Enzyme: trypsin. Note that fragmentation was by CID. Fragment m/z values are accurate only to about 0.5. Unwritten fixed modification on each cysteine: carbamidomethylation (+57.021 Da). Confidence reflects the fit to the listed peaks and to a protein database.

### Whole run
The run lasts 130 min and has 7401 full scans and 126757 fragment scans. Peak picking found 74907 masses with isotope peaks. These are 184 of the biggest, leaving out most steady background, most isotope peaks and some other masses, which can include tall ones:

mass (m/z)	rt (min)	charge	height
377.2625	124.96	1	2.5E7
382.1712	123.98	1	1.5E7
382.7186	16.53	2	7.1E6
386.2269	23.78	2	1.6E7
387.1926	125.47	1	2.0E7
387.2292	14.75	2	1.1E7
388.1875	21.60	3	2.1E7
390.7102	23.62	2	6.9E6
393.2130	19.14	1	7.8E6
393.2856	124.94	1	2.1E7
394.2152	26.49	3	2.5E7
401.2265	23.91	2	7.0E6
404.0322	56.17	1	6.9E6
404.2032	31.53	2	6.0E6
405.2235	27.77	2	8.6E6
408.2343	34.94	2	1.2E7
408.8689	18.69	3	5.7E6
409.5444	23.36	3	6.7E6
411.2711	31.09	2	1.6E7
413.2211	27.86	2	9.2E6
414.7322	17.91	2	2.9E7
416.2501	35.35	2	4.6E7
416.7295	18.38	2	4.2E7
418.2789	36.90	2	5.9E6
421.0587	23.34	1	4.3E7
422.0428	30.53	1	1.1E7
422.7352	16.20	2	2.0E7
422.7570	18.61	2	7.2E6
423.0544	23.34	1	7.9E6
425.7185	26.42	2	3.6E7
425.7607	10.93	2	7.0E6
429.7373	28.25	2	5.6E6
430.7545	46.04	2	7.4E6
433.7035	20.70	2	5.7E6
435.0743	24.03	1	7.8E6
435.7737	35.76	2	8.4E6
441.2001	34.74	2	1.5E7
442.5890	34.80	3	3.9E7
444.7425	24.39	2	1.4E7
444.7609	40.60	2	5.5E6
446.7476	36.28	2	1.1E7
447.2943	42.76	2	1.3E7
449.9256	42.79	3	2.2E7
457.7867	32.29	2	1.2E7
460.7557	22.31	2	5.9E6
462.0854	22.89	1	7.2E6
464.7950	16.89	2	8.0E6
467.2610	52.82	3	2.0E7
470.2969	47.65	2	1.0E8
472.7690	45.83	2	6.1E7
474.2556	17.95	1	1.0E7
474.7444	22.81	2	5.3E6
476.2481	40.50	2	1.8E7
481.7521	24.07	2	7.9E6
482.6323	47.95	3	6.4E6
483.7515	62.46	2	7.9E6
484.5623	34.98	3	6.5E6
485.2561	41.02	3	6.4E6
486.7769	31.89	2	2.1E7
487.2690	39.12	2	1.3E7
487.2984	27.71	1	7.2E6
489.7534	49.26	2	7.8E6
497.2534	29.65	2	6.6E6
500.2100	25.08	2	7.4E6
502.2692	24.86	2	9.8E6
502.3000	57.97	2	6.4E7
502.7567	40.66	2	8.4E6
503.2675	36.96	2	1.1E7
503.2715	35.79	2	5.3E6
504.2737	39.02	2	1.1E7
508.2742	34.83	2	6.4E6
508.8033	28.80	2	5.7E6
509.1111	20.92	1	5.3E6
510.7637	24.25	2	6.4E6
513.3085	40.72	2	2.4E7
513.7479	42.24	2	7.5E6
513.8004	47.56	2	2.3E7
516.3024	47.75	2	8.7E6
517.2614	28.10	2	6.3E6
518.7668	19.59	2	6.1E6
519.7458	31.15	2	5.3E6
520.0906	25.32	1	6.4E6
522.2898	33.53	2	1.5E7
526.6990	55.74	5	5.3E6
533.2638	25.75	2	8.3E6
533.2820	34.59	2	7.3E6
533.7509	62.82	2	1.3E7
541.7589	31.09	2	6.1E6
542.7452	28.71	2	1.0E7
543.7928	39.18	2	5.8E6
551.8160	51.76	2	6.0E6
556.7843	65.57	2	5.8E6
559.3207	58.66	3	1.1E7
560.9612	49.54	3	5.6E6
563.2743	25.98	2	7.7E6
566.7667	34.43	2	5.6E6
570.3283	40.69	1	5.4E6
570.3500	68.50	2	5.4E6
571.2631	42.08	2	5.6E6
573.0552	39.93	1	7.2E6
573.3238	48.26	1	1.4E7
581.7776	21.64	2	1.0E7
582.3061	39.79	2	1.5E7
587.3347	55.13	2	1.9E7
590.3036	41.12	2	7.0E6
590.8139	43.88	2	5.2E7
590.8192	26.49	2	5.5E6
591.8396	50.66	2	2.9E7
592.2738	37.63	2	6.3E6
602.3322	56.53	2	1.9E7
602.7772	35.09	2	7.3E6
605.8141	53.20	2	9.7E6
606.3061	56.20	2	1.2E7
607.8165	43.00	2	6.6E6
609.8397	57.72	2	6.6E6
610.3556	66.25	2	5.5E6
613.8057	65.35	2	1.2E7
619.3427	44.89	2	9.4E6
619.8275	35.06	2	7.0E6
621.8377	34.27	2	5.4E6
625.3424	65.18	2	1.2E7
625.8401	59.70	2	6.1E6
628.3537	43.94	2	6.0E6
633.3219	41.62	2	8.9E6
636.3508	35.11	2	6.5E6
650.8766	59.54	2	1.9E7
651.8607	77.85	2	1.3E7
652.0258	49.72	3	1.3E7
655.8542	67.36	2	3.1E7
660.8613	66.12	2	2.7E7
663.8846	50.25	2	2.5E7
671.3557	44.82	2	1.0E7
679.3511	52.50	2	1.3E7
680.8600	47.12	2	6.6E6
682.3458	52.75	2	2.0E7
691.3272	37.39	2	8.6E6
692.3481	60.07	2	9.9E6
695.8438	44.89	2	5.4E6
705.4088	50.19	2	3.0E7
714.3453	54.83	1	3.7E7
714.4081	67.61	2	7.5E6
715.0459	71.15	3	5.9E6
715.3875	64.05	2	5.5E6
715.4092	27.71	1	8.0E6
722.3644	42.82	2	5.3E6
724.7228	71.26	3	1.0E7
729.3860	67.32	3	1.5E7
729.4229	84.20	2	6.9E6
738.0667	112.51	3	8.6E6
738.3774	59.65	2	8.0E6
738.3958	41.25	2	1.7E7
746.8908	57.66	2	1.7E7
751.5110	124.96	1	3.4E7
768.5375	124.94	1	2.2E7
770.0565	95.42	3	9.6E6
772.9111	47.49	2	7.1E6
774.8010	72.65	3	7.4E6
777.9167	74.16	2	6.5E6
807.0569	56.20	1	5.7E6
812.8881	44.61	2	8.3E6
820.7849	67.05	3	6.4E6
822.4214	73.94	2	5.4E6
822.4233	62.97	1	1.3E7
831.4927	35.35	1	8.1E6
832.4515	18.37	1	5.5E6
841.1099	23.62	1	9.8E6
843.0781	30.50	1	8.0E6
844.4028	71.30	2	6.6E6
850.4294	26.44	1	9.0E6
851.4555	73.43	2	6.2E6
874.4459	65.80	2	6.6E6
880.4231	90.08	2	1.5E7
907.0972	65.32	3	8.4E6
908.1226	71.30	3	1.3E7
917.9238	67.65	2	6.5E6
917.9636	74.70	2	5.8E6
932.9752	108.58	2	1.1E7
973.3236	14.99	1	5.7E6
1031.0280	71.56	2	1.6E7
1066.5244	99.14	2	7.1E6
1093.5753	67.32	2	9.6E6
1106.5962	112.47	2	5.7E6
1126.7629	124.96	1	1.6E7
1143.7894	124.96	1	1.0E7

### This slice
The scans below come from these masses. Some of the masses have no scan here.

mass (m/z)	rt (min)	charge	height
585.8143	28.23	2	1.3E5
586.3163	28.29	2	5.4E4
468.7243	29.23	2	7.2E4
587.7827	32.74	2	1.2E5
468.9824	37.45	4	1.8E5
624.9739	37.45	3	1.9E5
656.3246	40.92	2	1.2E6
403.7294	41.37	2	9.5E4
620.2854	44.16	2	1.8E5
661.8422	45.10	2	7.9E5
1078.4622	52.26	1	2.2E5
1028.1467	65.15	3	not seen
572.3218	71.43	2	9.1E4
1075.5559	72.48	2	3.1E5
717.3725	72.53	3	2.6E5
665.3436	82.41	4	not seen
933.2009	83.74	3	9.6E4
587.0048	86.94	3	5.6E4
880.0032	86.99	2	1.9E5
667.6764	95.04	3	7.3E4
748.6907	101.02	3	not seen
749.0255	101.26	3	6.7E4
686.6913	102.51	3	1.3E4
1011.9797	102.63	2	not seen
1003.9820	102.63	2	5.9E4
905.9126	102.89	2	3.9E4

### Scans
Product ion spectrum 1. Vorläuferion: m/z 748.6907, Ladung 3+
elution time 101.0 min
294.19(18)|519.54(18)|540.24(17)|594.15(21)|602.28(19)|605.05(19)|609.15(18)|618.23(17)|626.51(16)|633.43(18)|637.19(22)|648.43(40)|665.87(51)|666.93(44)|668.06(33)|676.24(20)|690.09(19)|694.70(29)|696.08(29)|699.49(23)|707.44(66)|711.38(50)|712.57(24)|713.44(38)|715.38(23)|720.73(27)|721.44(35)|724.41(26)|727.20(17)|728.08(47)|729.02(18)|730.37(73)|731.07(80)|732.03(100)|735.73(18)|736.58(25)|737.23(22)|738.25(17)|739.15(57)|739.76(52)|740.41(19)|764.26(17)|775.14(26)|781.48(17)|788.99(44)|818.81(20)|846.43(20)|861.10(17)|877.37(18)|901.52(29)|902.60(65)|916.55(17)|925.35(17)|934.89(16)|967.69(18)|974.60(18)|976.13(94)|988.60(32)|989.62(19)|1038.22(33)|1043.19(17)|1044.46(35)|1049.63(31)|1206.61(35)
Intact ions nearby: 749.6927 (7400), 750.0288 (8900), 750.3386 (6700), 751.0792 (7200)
Interpreted peaks: 294.19 -> y2 +FK; 540.24 -> y4 +VF; 781.48 -> y6 +LQ; 1043.19 -> y8 +DF; 1206.61 -> y9 +Y; 775.14 -> y12(2+) +NDL; 818.81 -> y13(2+) +S; 609.15 -> b6; 696.08 -> b7 +S; 925.35 -> b9 +ND; 1038.22 -> b10 +L; 519.54 -> b10(2+); 732.03 -> b13(2+) +YDF; 788.99 -> b14(2+) +L; 902.60 -> b16(2+) +QV; 976.13 -> b17(2+) +F; 1049.63 -> b18(2+) +F; 764.26 -> y6-NH3
Proposed sequence: HDEAGVSNDLYDFLQVFFK
Chance of being right: 0.99

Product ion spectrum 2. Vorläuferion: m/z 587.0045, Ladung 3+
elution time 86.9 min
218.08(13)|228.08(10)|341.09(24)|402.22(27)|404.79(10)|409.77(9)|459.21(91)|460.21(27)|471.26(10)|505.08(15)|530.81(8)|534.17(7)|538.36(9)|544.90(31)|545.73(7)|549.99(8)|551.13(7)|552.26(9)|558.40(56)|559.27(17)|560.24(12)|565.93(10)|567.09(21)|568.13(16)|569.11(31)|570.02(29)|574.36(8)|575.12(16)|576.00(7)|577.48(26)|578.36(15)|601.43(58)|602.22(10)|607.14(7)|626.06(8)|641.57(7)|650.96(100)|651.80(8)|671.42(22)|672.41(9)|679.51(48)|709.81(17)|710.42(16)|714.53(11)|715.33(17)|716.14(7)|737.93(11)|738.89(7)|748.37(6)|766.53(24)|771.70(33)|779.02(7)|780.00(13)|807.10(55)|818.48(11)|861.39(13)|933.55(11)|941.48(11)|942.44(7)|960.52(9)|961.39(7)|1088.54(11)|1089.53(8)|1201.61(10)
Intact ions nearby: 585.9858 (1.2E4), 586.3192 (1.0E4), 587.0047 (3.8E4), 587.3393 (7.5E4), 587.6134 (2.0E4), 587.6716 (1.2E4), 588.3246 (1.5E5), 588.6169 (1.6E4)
Interpreted peaks: 218.08 -> y2 +AK; 402.22 -> y4 +AL; 459.21 -> y5 +G; 558.40 -> y6 +V; 671.42 -> y7 +L; 818.48 -> y8 +F; 409.77 -> y8(2+); 933.55 -> y9 +D; 709.81 -> y14(2+); 766.53 -> y15(2+) +I; 228.08 -> b2 +VQ; 341.09 -> b3 +I; 941.48 -> b9; 471.26 -> b9(2+); 1088.54 -> b10 +F; 544.90 -> b10(2+); 1201.61 -> b11 +L; 601.43 -> b11(2+); 650.96 -> b12(2+) +V; 679.51 -> b13(2+) +G; 715.33 -> b14(2+) +A; 771.70 -> b15(2+) +L; 807.10 -> b16(2+) +A; 404.79 -> b8-H2O(2+); 460.21 -> y5 iso1; 559.27 -> y6 iso1; 672.41 -> y7 iso1; 942.44 -> b9 iso1; 1089.53 -> b10 iso1
Proposed sequence: VQIPTSSLDFLVGALAK
Chance of being right: 0.99

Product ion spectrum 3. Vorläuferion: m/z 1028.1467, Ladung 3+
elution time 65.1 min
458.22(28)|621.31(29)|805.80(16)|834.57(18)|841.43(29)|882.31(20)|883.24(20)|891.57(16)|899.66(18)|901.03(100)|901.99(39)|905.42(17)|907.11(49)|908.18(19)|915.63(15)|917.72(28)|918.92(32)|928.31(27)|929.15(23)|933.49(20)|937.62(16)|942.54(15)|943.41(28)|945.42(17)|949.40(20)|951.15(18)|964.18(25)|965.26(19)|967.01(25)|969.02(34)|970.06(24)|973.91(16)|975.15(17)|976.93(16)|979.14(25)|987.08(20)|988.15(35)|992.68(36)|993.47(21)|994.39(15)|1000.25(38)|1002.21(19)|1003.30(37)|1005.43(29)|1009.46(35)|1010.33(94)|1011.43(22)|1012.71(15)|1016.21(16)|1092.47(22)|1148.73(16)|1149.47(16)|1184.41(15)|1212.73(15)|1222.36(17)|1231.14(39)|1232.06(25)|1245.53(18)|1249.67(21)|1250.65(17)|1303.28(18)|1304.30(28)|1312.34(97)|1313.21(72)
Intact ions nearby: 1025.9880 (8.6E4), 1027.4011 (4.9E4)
Interpreted peaks: 458.22 -> y4; 621.31 -> y5 +Y; 1245.53 -> y10; 901.03 -> y15(2+); 949.40 -> y16(2+) +P; 918.92 -> b18(2+); 969.02 -> b19(2+) +T; 1092.47 -> b21(2+) +DM; 1149.47 -> b22(2+) +N; 1312.34 -> b24(2+) +YY; 1009.46 -> b10-H2O
Proposed sequence: CVSAGHPACSGVPETVIITDMNYYPVSR selected as M+2
Chance of being right: 0.60

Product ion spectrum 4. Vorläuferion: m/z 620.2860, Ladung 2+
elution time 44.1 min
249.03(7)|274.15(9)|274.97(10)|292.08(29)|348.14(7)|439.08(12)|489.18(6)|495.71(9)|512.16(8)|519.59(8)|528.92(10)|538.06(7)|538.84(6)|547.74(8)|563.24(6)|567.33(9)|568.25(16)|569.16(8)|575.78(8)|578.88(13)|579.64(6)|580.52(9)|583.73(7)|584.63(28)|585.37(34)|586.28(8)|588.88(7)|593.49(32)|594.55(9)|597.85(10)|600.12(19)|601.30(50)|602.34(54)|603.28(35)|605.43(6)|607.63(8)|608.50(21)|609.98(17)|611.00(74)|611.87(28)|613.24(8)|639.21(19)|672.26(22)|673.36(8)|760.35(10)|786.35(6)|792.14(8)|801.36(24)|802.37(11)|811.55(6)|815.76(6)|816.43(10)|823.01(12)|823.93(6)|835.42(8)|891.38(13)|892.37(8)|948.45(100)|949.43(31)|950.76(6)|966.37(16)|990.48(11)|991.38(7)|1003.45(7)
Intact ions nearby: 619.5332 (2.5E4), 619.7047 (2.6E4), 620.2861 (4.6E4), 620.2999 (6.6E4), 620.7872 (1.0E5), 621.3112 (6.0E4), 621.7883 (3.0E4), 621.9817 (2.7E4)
Interpreted peaks: 274.15 -> y2 +VR; 601.30 -> y5 +PDD; 672.26 -> y6 +A; 801.36 -> y7 +E; 948.45 -> y8 +F; 292.08 -> b2 +YQ; 439.08 -> b3 +F; 568.25 -> b4 +E; 639.21 -> b5 +A; 966.37 -> b8 +PDD; 611.00 -> parent-H2O(2+); 569.16 -> b4 iso1; 673.36 -> y6 iso1; 802.37 -> y7 iso1; 949.43 -> y8 iso1
Proposed sequence: YQFEAPDDVR
Chance of being right: 0.99

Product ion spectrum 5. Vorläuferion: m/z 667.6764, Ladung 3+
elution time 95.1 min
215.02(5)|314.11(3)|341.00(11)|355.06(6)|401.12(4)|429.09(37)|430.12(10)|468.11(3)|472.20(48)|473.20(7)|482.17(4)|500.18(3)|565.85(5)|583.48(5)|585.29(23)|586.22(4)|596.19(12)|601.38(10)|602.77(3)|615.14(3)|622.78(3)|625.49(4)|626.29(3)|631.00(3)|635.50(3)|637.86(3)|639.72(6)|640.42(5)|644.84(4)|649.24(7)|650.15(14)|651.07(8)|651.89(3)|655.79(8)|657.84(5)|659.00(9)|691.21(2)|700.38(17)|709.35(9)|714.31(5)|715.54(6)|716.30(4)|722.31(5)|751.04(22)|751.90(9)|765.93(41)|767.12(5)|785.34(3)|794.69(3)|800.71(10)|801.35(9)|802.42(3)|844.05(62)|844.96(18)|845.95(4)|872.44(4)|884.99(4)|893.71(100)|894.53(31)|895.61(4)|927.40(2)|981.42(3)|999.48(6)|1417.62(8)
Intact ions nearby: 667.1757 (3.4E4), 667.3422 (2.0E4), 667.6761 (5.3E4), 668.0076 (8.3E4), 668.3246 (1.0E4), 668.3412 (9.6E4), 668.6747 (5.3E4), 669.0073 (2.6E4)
Interpreted peaks: 722.31 -> y5; 657.84 -> y10(2+); 715.54 -> y11(2+) +D; 751.04 -> y12(2+) +A; 800.71 -> y13(2+) +V; 844.05 -> y14(2+) +S; 893.71 -> y15(2+) +V; 596.19 -> y15(3+); 215.02 -> b2 +DV; 314.11 -> b3 +V; 401.12 -> b4 +S; 500.18 -> b5 +V; 785.34 -> b8 +ADV; 583.48 -> b11(2+) +EHN; 639.72 -> b12(2+) +L; 927.40 -> b16(2+); 482.17 -> b5-H2O; 472.20 -> a5
Proposed sequence: DVVSVADVEHNLFEWLK selected as M+1
Chance of being right: 0.99

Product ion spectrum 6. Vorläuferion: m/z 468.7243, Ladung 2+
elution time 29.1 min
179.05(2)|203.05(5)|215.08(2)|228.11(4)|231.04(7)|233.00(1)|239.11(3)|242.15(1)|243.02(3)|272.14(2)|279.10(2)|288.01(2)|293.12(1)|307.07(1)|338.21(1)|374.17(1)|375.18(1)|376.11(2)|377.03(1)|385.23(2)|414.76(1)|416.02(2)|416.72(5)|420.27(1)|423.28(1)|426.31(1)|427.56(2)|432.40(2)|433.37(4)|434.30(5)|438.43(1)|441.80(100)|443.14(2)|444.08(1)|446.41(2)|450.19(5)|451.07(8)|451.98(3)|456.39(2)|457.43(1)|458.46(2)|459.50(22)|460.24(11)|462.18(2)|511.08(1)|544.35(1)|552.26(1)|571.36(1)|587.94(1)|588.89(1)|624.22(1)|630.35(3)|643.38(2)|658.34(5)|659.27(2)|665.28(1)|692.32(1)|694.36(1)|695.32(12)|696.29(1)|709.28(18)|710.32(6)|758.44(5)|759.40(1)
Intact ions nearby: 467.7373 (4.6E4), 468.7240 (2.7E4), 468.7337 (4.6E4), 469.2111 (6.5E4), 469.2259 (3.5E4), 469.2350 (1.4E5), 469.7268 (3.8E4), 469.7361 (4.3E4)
Interpreted peaks: 658.34 -> y6; 279.10 -> b2 +YD; 459.50 -> parent-H2O(2+); 659.27 -> y6 iso1
Proposed sequence: YDSGEIPR
Chance of being right: 0.90

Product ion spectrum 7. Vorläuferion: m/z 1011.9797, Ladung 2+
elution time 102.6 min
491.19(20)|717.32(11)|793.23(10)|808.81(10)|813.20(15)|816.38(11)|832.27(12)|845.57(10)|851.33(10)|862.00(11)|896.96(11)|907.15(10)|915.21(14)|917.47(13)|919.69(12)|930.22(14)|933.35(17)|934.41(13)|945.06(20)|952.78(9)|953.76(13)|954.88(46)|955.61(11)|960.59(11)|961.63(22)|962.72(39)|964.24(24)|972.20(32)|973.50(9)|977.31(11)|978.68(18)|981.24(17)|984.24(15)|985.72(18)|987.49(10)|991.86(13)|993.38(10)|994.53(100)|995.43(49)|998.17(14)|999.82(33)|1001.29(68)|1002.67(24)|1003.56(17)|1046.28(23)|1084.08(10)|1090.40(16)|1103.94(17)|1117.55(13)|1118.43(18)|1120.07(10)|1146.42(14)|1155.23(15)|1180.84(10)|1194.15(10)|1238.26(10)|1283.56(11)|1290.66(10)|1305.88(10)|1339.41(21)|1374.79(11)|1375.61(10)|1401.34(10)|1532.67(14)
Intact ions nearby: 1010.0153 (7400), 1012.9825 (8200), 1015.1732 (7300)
Interpreted peaks: 491.19 -> y4; 717.32 -> y6 +LL; 933.35 -> y8 +ES; 1117.55 -> y10 +AI; 917.47 -> y18(2+); 977.31 -> b10; 1090.40 -> b11 +I; 1532.67 -> b15
Proposed sequence: (ac)-M(ox)EGSSGLDAAIESLLNTEK
Chance of being right: 0.90

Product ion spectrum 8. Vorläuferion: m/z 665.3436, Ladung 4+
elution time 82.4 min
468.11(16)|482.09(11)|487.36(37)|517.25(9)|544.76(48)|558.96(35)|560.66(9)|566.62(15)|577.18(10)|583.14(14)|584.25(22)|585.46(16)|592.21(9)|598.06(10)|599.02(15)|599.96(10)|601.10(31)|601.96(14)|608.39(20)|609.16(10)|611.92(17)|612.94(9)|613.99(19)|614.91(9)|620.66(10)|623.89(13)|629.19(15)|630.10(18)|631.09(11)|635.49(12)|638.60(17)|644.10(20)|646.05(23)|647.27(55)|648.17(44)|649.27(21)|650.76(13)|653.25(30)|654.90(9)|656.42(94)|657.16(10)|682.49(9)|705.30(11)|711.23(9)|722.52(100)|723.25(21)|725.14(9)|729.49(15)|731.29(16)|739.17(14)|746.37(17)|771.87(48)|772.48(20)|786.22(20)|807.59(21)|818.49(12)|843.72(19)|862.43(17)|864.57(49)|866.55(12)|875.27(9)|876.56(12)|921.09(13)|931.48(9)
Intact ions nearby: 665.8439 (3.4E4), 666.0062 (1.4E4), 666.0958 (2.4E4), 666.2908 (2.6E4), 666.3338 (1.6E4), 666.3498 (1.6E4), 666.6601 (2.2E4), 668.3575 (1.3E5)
Interpreted peaks: 487.36 -> y8(2+); 544.76 -> y9(2+) +D; 722.52 -> y12(2+) +LEL; 771.87 -> y13(2+) +V; 807.59 -> y14(2+) +A; 864.57 -> y15(2+) +N; 921.09 -> y16(2+) +L; 705.30 -> b7; 818.49 -> b8 +L; 931.48 -> b9 +L; 558.96 -> b11(2+) +NA; 729.49 -> b14(2+) +VLE; 786.22 -> b15(2+) +L; 843.72 -> b16(2+) +D
Proposed sequence: KYDGALGLLNAVLELDPNHSEAYR
Chance of being right: 0.90

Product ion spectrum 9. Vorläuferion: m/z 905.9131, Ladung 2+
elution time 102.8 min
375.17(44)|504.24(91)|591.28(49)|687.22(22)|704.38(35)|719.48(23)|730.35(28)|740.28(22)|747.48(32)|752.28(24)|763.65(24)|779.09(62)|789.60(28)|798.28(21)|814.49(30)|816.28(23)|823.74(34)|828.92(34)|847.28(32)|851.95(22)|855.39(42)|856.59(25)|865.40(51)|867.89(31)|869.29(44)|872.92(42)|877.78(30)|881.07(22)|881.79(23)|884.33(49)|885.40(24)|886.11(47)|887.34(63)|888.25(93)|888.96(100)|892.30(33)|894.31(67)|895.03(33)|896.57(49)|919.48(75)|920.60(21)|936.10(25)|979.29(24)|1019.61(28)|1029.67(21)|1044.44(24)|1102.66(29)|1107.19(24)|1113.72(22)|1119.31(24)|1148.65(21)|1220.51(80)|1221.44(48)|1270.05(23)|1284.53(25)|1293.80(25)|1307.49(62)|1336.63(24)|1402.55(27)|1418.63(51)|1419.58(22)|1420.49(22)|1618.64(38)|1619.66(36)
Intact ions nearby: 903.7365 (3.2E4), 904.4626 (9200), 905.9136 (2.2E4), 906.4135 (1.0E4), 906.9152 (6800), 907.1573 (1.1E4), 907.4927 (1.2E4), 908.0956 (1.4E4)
Interpreted peaks: 375.17 -> y3 +SIR; 504.24 -> y4 +E; 591.28 -> y5 +S; 704.38 -> y6 +L; 919.48 -> y8 +SQ; 719.48 -> y12(2+); 779.09 -> b6; 892.30 -> b7 +L; 979.29 -> b8 +S; 1220.51 -> b10 +QL; 1307.49 -> b11 +S; 814.49 -> y7-H2O; 1618.64 -> b14-H2O; 896.57 -> parent-H2O(2+); 920.60 -> y8 iso1; 1221.44 -> b10 iso1; 1619.66 -> b14-H2O iso1
Proposed sequence: (ac)-MEAM(ox)EELSQLSESIR
Chance of being right: 0.90
Close rivals: (ac)-M(ox)EAMEELSQLSESIR 0.05
Same sequence; the site is what is uncertain.

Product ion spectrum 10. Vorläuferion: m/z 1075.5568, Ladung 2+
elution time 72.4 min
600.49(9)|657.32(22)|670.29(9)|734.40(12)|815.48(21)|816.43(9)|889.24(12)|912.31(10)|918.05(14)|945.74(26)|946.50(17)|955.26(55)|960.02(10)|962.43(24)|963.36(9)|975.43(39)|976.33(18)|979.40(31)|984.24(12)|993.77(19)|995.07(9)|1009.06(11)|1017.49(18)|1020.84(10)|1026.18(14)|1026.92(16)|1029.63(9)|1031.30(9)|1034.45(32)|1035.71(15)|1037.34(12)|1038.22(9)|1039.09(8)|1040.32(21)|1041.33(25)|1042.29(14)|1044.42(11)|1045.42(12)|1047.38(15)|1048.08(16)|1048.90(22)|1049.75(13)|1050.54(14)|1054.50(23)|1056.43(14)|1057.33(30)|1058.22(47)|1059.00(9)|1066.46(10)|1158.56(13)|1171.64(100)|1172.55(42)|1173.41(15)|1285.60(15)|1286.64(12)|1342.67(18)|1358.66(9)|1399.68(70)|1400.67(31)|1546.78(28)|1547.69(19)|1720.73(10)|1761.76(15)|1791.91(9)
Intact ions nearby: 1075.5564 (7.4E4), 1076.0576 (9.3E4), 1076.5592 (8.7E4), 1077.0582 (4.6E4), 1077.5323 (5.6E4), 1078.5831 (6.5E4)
Interpreted peaks: 600.49 -> y6; 657.32 -> y7 +G; 815.48 -> y9 +SA; 975.43 -> y10 +C; 1171.64 -> y12 +PV; 1285.60 -> y13 +N; 1342.67 -> y14 +G; 1399.68 -> y15 +G; 1546.78 -> y16 +F; 1761.76 -> y18 +NT; 955.26 -> y19(2+) +F; 979.40 -> b9; 1720.73 -> b17; 1791.91 -> b18 +A; 734.40 -> b6-NH3; 962.43 -> b9-NH3; 1158.56 -> b11-NH3; 1066.46 -> parent-H2O(2+); 816.43 -> y9 iso1; 963.36 -> b9-NH3 iso1; 976.33 -> y10 iso1; 1172.55 -> y12 iso1; 1286.64 -> y13 iso1; 1400.67 -> y15 iso1; 1547.69 -> y16 iso1
Proposed sequence: IQFNTFGGNPVCSAGGLAVLK
Chance of being right: 0.99

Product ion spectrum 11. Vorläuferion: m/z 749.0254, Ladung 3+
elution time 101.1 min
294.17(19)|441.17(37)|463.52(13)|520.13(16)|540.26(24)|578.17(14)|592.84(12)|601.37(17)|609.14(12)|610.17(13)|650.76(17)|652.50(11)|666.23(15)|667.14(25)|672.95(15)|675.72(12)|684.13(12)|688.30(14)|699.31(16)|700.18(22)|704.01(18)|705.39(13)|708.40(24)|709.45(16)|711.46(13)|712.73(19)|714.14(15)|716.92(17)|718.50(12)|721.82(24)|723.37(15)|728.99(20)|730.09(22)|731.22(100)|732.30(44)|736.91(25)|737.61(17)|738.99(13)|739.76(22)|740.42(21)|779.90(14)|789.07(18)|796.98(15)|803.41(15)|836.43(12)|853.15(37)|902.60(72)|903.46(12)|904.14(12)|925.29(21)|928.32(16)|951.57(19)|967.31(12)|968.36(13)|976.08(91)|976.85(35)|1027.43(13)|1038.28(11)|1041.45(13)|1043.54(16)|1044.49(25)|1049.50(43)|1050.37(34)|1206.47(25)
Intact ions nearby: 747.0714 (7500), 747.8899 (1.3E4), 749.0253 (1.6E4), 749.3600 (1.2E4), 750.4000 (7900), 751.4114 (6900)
Interpreted peaks: 294.17 -> y2 +FK; 441.17 -> y3 +F; 540.26 -> y4 +V; 928.32 -> y7 +FLQ; 1043.54 -> y8 +D; 1206.47 -> y9 +Y; 609.14 -> b6; 925.29 -> b9 +SND; 1038.28 -> b10 +L; 520.13 -> b10(2+); 601.37 -> b11(2+) +Y; 789.07 -> b14(2+) +DFL; 853.15 -> b15(2+) +Q; 902.60 -> b16(2+) +V; 976.08 -> b17(2+) +F; 1049.50 -> b18(2+) +F; 723.37 -> b13-H2O(2+); 779.90 -> b14-H2O(2+)
Proposed sequence: HDEAGVSNDLYDFLQVFFK selected as M+1
Chance of being right: 0.99

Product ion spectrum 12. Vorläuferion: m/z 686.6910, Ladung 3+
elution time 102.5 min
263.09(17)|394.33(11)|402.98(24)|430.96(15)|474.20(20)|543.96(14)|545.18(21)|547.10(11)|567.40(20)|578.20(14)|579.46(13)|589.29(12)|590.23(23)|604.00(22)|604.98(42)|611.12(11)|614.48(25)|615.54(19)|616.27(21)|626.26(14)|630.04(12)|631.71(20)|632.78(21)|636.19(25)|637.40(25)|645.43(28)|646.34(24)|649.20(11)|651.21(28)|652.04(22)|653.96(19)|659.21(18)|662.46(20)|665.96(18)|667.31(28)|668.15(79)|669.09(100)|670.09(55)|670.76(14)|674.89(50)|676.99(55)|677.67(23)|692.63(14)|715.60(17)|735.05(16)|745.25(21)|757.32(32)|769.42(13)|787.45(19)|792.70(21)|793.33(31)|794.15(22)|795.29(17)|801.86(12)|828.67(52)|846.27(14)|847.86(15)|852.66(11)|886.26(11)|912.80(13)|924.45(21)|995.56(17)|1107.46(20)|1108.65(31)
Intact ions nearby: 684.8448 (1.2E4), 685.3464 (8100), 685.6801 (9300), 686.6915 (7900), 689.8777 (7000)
Interpreted peaks: 474.20 -> y4; 545.18 -> y5 +A; 787.45 -> y7 +LE; 394.33 -> y7(2+); 735.05 -> y13(2+); 590.23 -> b5; 757.32 -> b13(2+); 793.33 -> b14(2+) +A; 828.67 -> b15(2+) +A; 769.42 -> y7-H2O
Proposed sequence: MEESIPQMIVLLEAAVER
Chance of being right: 0.90

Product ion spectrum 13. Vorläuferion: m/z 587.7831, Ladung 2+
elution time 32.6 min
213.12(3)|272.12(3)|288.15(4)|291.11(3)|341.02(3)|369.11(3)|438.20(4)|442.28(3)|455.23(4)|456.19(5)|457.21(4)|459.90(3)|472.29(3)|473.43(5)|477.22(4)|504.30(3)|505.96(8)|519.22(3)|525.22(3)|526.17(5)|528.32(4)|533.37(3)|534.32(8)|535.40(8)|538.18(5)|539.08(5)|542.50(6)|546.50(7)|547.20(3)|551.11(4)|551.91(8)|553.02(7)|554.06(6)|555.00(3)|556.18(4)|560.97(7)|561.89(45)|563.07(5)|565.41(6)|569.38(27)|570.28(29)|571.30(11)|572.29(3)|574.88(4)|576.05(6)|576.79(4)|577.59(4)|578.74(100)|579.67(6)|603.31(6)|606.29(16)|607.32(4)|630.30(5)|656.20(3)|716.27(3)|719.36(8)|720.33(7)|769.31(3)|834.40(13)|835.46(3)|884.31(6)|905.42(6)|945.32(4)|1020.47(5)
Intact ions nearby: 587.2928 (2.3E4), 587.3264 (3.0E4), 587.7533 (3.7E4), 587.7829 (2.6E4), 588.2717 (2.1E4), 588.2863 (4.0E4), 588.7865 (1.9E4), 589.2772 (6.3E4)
Interpreted peaks: 291.11 -> y3 +SGK; 519.22 -> y5 +EV; 606.29 -> y6 +S; 719.36 -> y7 +I; 834.40 -> y8 +D; 905.42 -> y9 +A; 1020.47 -> y10 +D; 456.19 -> b5; 569.38 -> b6 +I; 656.20 -> b7 +S; 884.31 -> b9 +EV; 438.20 -> b5-H2O; 578.74 -> parent-H2O(2+); 607.32 -> y6 iso1; 835.46 -> y8 iso1
Proposed sequence: GPDADISEVSGK
Chance of being right: 0.99

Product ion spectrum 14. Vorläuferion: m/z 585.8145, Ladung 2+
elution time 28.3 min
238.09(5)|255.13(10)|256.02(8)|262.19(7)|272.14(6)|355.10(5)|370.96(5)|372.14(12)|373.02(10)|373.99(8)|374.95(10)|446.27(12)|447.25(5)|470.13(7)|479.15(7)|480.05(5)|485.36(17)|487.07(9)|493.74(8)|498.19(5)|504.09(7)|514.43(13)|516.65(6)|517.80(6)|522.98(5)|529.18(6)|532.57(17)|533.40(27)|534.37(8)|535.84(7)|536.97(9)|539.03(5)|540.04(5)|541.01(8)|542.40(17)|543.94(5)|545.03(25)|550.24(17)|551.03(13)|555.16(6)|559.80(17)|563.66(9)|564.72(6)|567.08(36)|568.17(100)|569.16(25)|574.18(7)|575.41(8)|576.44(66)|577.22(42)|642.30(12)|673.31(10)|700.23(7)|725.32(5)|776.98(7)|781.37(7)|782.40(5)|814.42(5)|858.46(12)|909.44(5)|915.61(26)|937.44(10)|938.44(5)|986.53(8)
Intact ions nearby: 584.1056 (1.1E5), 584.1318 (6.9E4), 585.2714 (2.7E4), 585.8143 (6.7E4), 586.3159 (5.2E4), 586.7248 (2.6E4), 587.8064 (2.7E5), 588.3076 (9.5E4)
Interpreted peaks: 262.19 -> y2 +SR; 446.27 -> y4 +AI; 673.31 -> y6 +NL; 858.46 -> y8 +GQ; 915.61 -> y9 +G; 986.53 -> y10 +A; 493.74 -> y10(2+); 498.19 -> b6; 725.32 -> b8 +NL; 909.44 -> b10 +AI; 533.40 -> y11-H2O(2+); 238.09 -> b3-H2O; 542.40 -> y11(2+) or y5-NH3; 576.44 -> parent-H2O(2+)
Proposed sequence: SPAGGQNLAISR
Chance of being right: 0.99

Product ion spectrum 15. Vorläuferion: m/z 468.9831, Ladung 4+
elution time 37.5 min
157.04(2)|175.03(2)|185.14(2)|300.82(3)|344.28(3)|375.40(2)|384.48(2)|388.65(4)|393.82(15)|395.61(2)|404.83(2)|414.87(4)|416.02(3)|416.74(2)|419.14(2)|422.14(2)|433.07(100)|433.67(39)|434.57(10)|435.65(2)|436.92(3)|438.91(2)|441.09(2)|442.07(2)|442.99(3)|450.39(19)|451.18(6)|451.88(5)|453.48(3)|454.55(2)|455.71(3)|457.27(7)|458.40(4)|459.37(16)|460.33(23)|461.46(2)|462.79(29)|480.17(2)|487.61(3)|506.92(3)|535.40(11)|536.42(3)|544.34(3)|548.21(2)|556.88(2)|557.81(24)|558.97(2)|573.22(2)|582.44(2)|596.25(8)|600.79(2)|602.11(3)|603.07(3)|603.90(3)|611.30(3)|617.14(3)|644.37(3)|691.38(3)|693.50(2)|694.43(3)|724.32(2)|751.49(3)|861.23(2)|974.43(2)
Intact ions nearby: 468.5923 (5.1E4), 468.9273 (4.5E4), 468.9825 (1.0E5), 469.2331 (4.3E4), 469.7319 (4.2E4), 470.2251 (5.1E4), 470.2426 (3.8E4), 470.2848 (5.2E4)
Interpreted peaks: 450.39 -> y8(2+); 506.92 -> y9(2+) +L; 617.14 -> y11(2+) +YG; 557.81 -> y15(3+); 596.25 -> y16(3+) +D; 974.43 -> b9; 544.34 -> b10(2+) +L; 185.14 -> b2-H2O; 393.82 -> y7(2+) or b7-H2O(2+); 535.40 -> y10(2+) or b10-H2O(2+)
Proposed sequence: SDGHEDYGLLVSEPARK
Chance of being right: 0.99

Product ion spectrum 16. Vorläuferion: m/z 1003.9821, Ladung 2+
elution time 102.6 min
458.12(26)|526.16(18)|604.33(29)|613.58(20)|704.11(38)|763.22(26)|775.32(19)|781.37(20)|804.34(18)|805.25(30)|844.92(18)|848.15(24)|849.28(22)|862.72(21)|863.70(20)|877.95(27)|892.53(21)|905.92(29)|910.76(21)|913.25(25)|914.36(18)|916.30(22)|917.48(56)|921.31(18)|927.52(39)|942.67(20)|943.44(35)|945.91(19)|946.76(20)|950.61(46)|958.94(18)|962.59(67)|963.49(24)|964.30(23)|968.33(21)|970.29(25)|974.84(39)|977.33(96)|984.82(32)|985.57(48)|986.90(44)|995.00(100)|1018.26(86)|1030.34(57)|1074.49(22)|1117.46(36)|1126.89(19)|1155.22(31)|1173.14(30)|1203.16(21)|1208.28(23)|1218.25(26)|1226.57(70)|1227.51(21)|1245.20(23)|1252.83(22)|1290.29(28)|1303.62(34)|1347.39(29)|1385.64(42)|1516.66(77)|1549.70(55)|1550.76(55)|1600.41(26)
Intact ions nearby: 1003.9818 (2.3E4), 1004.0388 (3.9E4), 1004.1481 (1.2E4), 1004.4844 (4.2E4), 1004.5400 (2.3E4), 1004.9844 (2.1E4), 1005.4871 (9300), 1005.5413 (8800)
Compared with scan 7, this peptide measures about 16.00 Da lighter. Recurring here: scan 7's y10 and y18(2+). Shifted by that mass: scan 7's b11 to 1074.49, b15 to 1516.66.
Interpreted peaks: 604.33 -> y5; 804.34 -> y7 +SL; 1117.46 -> y10 +AIE; 1303.62 -> y12 +DA; 917.48 -> y18(2+); 704.11 -> b7; 1074.49 -> b11; 1290.29 -> b13 +ES; 1516.66 -> b15 +LL; 916.30 -> y8-NH3; 1385.64 -> b14-H2O; 995.00 -> parent-H2O(2+)
Proposed sequence: (ac)-MEGSSGLDAAIESLLNTEK
Chance of being right: 0.99

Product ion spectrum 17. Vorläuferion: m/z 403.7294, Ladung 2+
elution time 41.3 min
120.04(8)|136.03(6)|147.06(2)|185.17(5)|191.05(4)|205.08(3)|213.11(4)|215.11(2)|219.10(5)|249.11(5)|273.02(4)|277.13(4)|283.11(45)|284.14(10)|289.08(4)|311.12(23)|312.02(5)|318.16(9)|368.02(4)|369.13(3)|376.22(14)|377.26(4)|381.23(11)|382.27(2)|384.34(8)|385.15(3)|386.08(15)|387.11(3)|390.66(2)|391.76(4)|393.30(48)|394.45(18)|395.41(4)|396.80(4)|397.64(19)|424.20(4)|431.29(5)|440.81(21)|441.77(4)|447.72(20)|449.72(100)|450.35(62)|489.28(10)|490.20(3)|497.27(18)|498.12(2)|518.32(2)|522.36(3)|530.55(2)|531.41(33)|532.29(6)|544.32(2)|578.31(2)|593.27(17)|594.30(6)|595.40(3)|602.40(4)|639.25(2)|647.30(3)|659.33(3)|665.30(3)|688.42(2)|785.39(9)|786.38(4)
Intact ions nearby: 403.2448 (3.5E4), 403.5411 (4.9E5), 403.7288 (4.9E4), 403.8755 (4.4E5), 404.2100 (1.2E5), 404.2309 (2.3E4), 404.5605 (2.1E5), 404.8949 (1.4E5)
Interpreted peaks: 289.08 -> y3 +GGR; 376.22 -> y4 +S; 489.28 -> y5 +L; 602.40 -> y6 +L; 659.33 -> y7 +G; 205.08 -> b2 +FG; 318.16 -> b3 +L; 431.29 -> b4 +L; 518.32 -> b5 +S; 215.11 -> y2-NH3; 377.26 -> y4 iso1; 490.20 -> y5 iso1
Proposed sequence: FGLLSGGR
Chance of being right: 0.75

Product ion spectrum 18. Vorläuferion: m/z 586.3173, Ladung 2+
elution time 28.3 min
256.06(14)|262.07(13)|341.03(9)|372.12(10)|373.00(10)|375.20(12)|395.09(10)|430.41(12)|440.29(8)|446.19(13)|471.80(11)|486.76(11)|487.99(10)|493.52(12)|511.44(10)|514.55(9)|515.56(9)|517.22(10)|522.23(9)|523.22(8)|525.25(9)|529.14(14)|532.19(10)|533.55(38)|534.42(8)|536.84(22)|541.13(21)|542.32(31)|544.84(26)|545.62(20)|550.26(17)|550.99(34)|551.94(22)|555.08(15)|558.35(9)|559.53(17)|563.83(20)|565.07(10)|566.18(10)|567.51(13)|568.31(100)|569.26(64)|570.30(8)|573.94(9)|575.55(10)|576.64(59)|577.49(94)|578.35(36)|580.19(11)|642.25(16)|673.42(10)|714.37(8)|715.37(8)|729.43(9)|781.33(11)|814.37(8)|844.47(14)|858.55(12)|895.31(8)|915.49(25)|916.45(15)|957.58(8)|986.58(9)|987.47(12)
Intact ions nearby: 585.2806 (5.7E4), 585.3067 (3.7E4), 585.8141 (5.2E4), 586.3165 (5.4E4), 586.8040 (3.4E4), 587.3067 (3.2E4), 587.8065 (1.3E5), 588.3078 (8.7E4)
Interpreted peaks: 262.07 -> y2 +SR; 375.20 -> y3 +I; 446.19 -> y4 +A; 673.42 -> y6 +NL; 858.55 -> y8 +GQ; 915.49 -> y9 +G; 986.58 -> y10 +A; 542.32 -> y11(2+) +P; 256.06 -> b3 +SPA; 576.64 -> parent-H2O(2+); 916.45 -> y9 iso1
Proposed sequence: SPAGGQNLAISR selected as M+1
Chance of being right: 0.99

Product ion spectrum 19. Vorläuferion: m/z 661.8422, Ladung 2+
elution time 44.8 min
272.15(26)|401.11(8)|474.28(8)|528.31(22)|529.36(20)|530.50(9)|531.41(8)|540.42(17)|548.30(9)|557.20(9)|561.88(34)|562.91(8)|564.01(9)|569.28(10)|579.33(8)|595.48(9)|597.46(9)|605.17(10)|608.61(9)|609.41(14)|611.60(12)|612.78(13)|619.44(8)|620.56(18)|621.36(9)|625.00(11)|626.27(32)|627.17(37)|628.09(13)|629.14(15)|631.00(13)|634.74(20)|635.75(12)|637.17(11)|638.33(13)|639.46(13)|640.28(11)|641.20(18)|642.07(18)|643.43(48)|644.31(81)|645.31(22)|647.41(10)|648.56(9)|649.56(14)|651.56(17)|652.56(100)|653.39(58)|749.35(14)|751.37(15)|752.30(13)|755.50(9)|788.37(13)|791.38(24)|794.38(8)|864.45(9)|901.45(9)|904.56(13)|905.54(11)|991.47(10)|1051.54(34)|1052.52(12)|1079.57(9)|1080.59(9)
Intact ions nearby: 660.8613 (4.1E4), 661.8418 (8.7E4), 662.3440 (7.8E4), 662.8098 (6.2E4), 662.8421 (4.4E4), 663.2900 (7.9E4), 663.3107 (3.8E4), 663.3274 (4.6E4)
Interpreted peaks: 272.15 -> y2 +PR; 644.31 -> y5 +DKE; 791.38 -> y6 +F; 904.56 -> y7 +I; 991.47 -> y8 +S; 561.88 -> y9(2+) +M; 794.38 -> b7; 1051.54 -> b9 +KE; 401.11 -> y3 or b4-H2O; 652.56 -> parent-H2O(2+); 645.31 -> y5 iso1; 1052.52 -> b9 iso1
Proposed sequence: TVMSIFDKEPR
Chance of being right: 0.99

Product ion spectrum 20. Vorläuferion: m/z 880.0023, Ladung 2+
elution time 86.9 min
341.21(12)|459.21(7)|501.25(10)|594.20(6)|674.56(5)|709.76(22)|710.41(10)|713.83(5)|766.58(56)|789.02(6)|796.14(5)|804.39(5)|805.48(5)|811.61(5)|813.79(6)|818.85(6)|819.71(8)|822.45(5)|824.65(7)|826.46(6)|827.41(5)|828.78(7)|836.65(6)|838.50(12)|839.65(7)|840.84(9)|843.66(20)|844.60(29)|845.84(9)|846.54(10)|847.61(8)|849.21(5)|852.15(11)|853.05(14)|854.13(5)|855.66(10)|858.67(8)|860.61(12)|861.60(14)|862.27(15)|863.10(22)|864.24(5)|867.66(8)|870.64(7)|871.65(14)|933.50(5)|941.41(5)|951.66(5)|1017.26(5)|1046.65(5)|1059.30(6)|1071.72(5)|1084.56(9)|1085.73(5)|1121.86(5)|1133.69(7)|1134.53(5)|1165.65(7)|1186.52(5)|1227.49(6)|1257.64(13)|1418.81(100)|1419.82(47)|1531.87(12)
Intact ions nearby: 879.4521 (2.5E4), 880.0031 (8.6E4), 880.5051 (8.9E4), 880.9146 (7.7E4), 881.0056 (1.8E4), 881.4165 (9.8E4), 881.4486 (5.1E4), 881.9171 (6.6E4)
Same neutral mass as scan 2, in a different charge state and at about the same time. Recurring here: that scan's b3, b9, y5, y9, y14(2+) and y15(2+).
Interpreted peaks: 459.21 -> y5; 933.50 -> y9; 1046.65 -> y10 +L; 1133.69 -> y11 +S; 1418.81 -> y14 +PTS; 709.76 -> y14(2+); 1531.87 -> y15 +I; 766.58 -> y15(2+); 341.21 -> b3 +VQI; 826.46 -> b8; 941.41 -> b9 +D; 1071.72 -> b10-NH3; 1134.53 -> y11 iso1; 1419.82 -> y14 iso1
Proposed sequence: VQIPTSSLDFLVGALAK
Chance of being right: 0.90

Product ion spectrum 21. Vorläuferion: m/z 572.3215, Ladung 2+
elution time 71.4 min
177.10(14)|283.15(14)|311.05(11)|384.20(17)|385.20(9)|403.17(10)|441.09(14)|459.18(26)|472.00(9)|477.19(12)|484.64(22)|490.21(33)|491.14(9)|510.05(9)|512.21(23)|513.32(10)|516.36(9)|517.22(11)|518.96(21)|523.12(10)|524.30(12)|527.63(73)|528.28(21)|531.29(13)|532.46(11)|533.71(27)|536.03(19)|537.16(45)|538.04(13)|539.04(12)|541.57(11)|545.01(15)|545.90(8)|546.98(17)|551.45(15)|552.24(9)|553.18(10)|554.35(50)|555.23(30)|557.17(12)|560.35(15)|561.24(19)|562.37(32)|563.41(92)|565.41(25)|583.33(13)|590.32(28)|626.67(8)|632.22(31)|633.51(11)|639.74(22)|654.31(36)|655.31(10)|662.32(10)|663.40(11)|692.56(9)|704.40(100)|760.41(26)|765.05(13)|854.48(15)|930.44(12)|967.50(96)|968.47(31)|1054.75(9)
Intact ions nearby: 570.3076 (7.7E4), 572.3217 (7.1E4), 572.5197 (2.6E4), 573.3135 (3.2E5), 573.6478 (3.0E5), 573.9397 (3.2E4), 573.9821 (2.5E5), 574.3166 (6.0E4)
Interpreted peaks: 177.10 -> y2 +SA; 403.17 -> y4 +LL; 490.21 -> y5 +S; 561.24 -> y6 +A; 632.22 -> y7 +A; 760.41 -> y9 +GA; 930.44 -> y11 +GL; 384.20 -> b5; 441.09 -> b6 +G; 512.21 -> b7 +A; 583.33 -> b8 +A; 654.31 -> b9 +A; 854.48 -> b11 +SL; 967.50 -> b12 +L; 563.41 -> parent-H2O(2+); 491.14 -> y5 iso1; 513.32 -> b7 iso1; 655.31 -> b9 iso1; 968.47 -> b12 iso1
Proposed sequence: AAAGLGAAASLLSA
Chance of being right: 0.99

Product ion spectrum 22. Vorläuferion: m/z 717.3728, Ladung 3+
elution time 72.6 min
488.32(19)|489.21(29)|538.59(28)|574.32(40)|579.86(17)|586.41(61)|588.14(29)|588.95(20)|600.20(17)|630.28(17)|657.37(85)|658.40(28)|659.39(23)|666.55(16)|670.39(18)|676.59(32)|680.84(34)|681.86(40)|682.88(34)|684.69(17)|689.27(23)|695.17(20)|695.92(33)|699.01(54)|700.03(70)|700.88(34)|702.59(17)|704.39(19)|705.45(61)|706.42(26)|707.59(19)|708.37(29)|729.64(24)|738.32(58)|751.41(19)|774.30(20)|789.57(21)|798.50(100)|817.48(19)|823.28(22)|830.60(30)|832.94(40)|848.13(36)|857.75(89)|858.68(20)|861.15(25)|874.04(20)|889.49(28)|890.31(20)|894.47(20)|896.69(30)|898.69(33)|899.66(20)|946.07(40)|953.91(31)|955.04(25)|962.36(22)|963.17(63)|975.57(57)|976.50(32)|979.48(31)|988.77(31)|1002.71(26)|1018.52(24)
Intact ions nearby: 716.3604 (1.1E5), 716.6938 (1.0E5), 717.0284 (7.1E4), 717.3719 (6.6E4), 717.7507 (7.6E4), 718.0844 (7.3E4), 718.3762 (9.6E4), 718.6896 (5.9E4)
Same neutral mass as scan 10, in a different charge state and at about the same time. Shared peaks include that scan's b9, y7 and y10.
Interpreted peaks: 657.37 -> y7; 975.57 -> y10 +CSA; 488.32 -> y10(2+); 586.41 -> y12(2+) +PV; 751.41 -> b6; 979.48 -> b9 +GGN; 861.15 -> b17(2+); 896.69 -> b18(2+) +A; 946.07 -> b19(2+) +V; 1002.71 -> b20(2+) +L; 658.40 -> y7 iso1; 976.50 -> y10 iso1
Proposed sequence: IQFNTFGGNPVCSAGGLAVLK
Chance of being right: 0.90

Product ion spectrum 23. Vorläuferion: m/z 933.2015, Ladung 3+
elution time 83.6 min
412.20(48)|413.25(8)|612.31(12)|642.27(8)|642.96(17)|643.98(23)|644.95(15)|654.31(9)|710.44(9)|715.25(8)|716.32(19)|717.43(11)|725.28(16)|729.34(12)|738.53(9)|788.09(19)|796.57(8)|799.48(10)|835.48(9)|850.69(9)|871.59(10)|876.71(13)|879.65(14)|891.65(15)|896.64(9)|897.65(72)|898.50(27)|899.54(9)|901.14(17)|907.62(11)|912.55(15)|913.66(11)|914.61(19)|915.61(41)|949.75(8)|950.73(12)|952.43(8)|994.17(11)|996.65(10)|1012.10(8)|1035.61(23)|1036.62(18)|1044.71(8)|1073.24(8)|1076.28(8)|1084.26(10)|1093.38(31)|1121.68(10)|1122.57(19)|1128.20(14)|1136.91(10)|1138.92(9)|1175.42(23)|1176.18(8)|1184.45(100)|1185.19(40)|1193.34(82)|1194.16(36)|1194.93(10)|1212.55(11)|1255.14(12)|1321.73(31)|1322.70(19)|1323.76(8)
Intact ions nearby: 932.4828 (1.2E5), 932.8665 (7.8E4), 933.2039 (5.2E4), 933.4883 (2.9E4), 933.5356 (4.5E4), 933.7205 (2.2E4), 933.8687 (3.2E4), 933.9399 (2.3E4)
Interpreted peaks: 412.20 -> y4; 612.31 -> y6 +SL; 725.28 -> y7 +L; 796.57 -> y8 +A; 897.65 -> y9 +T; 996.65 -> y10 +V; 1321.73 -> y13 +PDL; 738.53 -> b16(2+); 901.14 -> b19(2+) +PDL; 950.73 -> b20(2+) +V; 1093.38 -> b23(2+) +TAL; 1136.91 -> b24(2+) +S; 1193.34 -> b25(2+) +L; 835.48 -> b18-H2O(2+); 1084.26 -> b23-H2O(2+); 1184.45 -> b25-H2O(2+); 413.25 -> y4 iso1; 898.50 -> y9 iso1; 1322.70 -> y13 iso1
Proposed sequence: LGVPTTIHSLGGAASLPDLVTALSLPPAK selected as M+1
Chance of being right: 0.90

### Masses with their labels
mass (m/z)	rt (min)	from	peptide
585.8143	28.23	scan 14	SPAGGQNLAISR
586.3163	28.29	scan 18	SPAGGQNLAISR selected as M+1
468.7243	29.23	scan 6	YDSGEIPR
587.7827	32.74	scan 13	GPDADISEVSGK
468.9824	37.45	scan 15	SDGHEDYGLLVSEPARK
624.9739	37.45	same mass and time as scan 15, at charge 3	SDGHEDYGLLVSEPARK
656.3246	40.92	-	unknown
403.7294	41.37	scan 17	FGLLSGGR (uncertain)
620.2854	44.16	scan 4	YQFEAPDDVR
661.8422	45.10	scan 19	TVMSIFDKEPR
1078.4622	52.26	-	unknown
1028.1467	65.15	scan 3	CVSAGHPACSGVPETVIITDMNYYPVSR selected as M+2 (uncertain)
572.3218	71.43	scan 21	AAAGLGAAASLLSA
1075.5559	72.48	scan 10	IQFNTFGGNPVCSAGGLAVLK
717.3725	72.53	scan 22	IQFNTFGGNPVCSAGGLAVLK
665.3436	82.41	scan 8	KYDGALGLLNAVLELDPNHSEAYR
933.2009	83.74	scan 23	LGVPTTIHSLGGAASLPDLVTALSLPPAK selected as M+1
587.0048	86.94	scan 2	VQIPTSSLDFLVGALAK
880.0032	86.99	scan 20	VQIPTSSLDFLVGALAK
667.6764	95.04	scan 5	DVVSVADVEHNLFEWLK selected as M+1
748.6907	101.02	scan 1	HDEAGVSNDLYDFLQVFFK
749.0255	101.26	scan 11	HDEAGVSNDLYDFLQVFFK selected as M+1
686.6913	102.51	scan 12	MEESIPQMIVLLEAAVER
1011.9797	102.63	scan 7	(ac)-M(ox)EGSSGLDAAIESLLNTEK
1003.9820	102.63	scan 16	(ac)-MEGSSGLDAAIESLLNTEK
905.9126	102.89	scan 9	(ac)-MEAM(ox)EELSQLSESIR (site uncertain)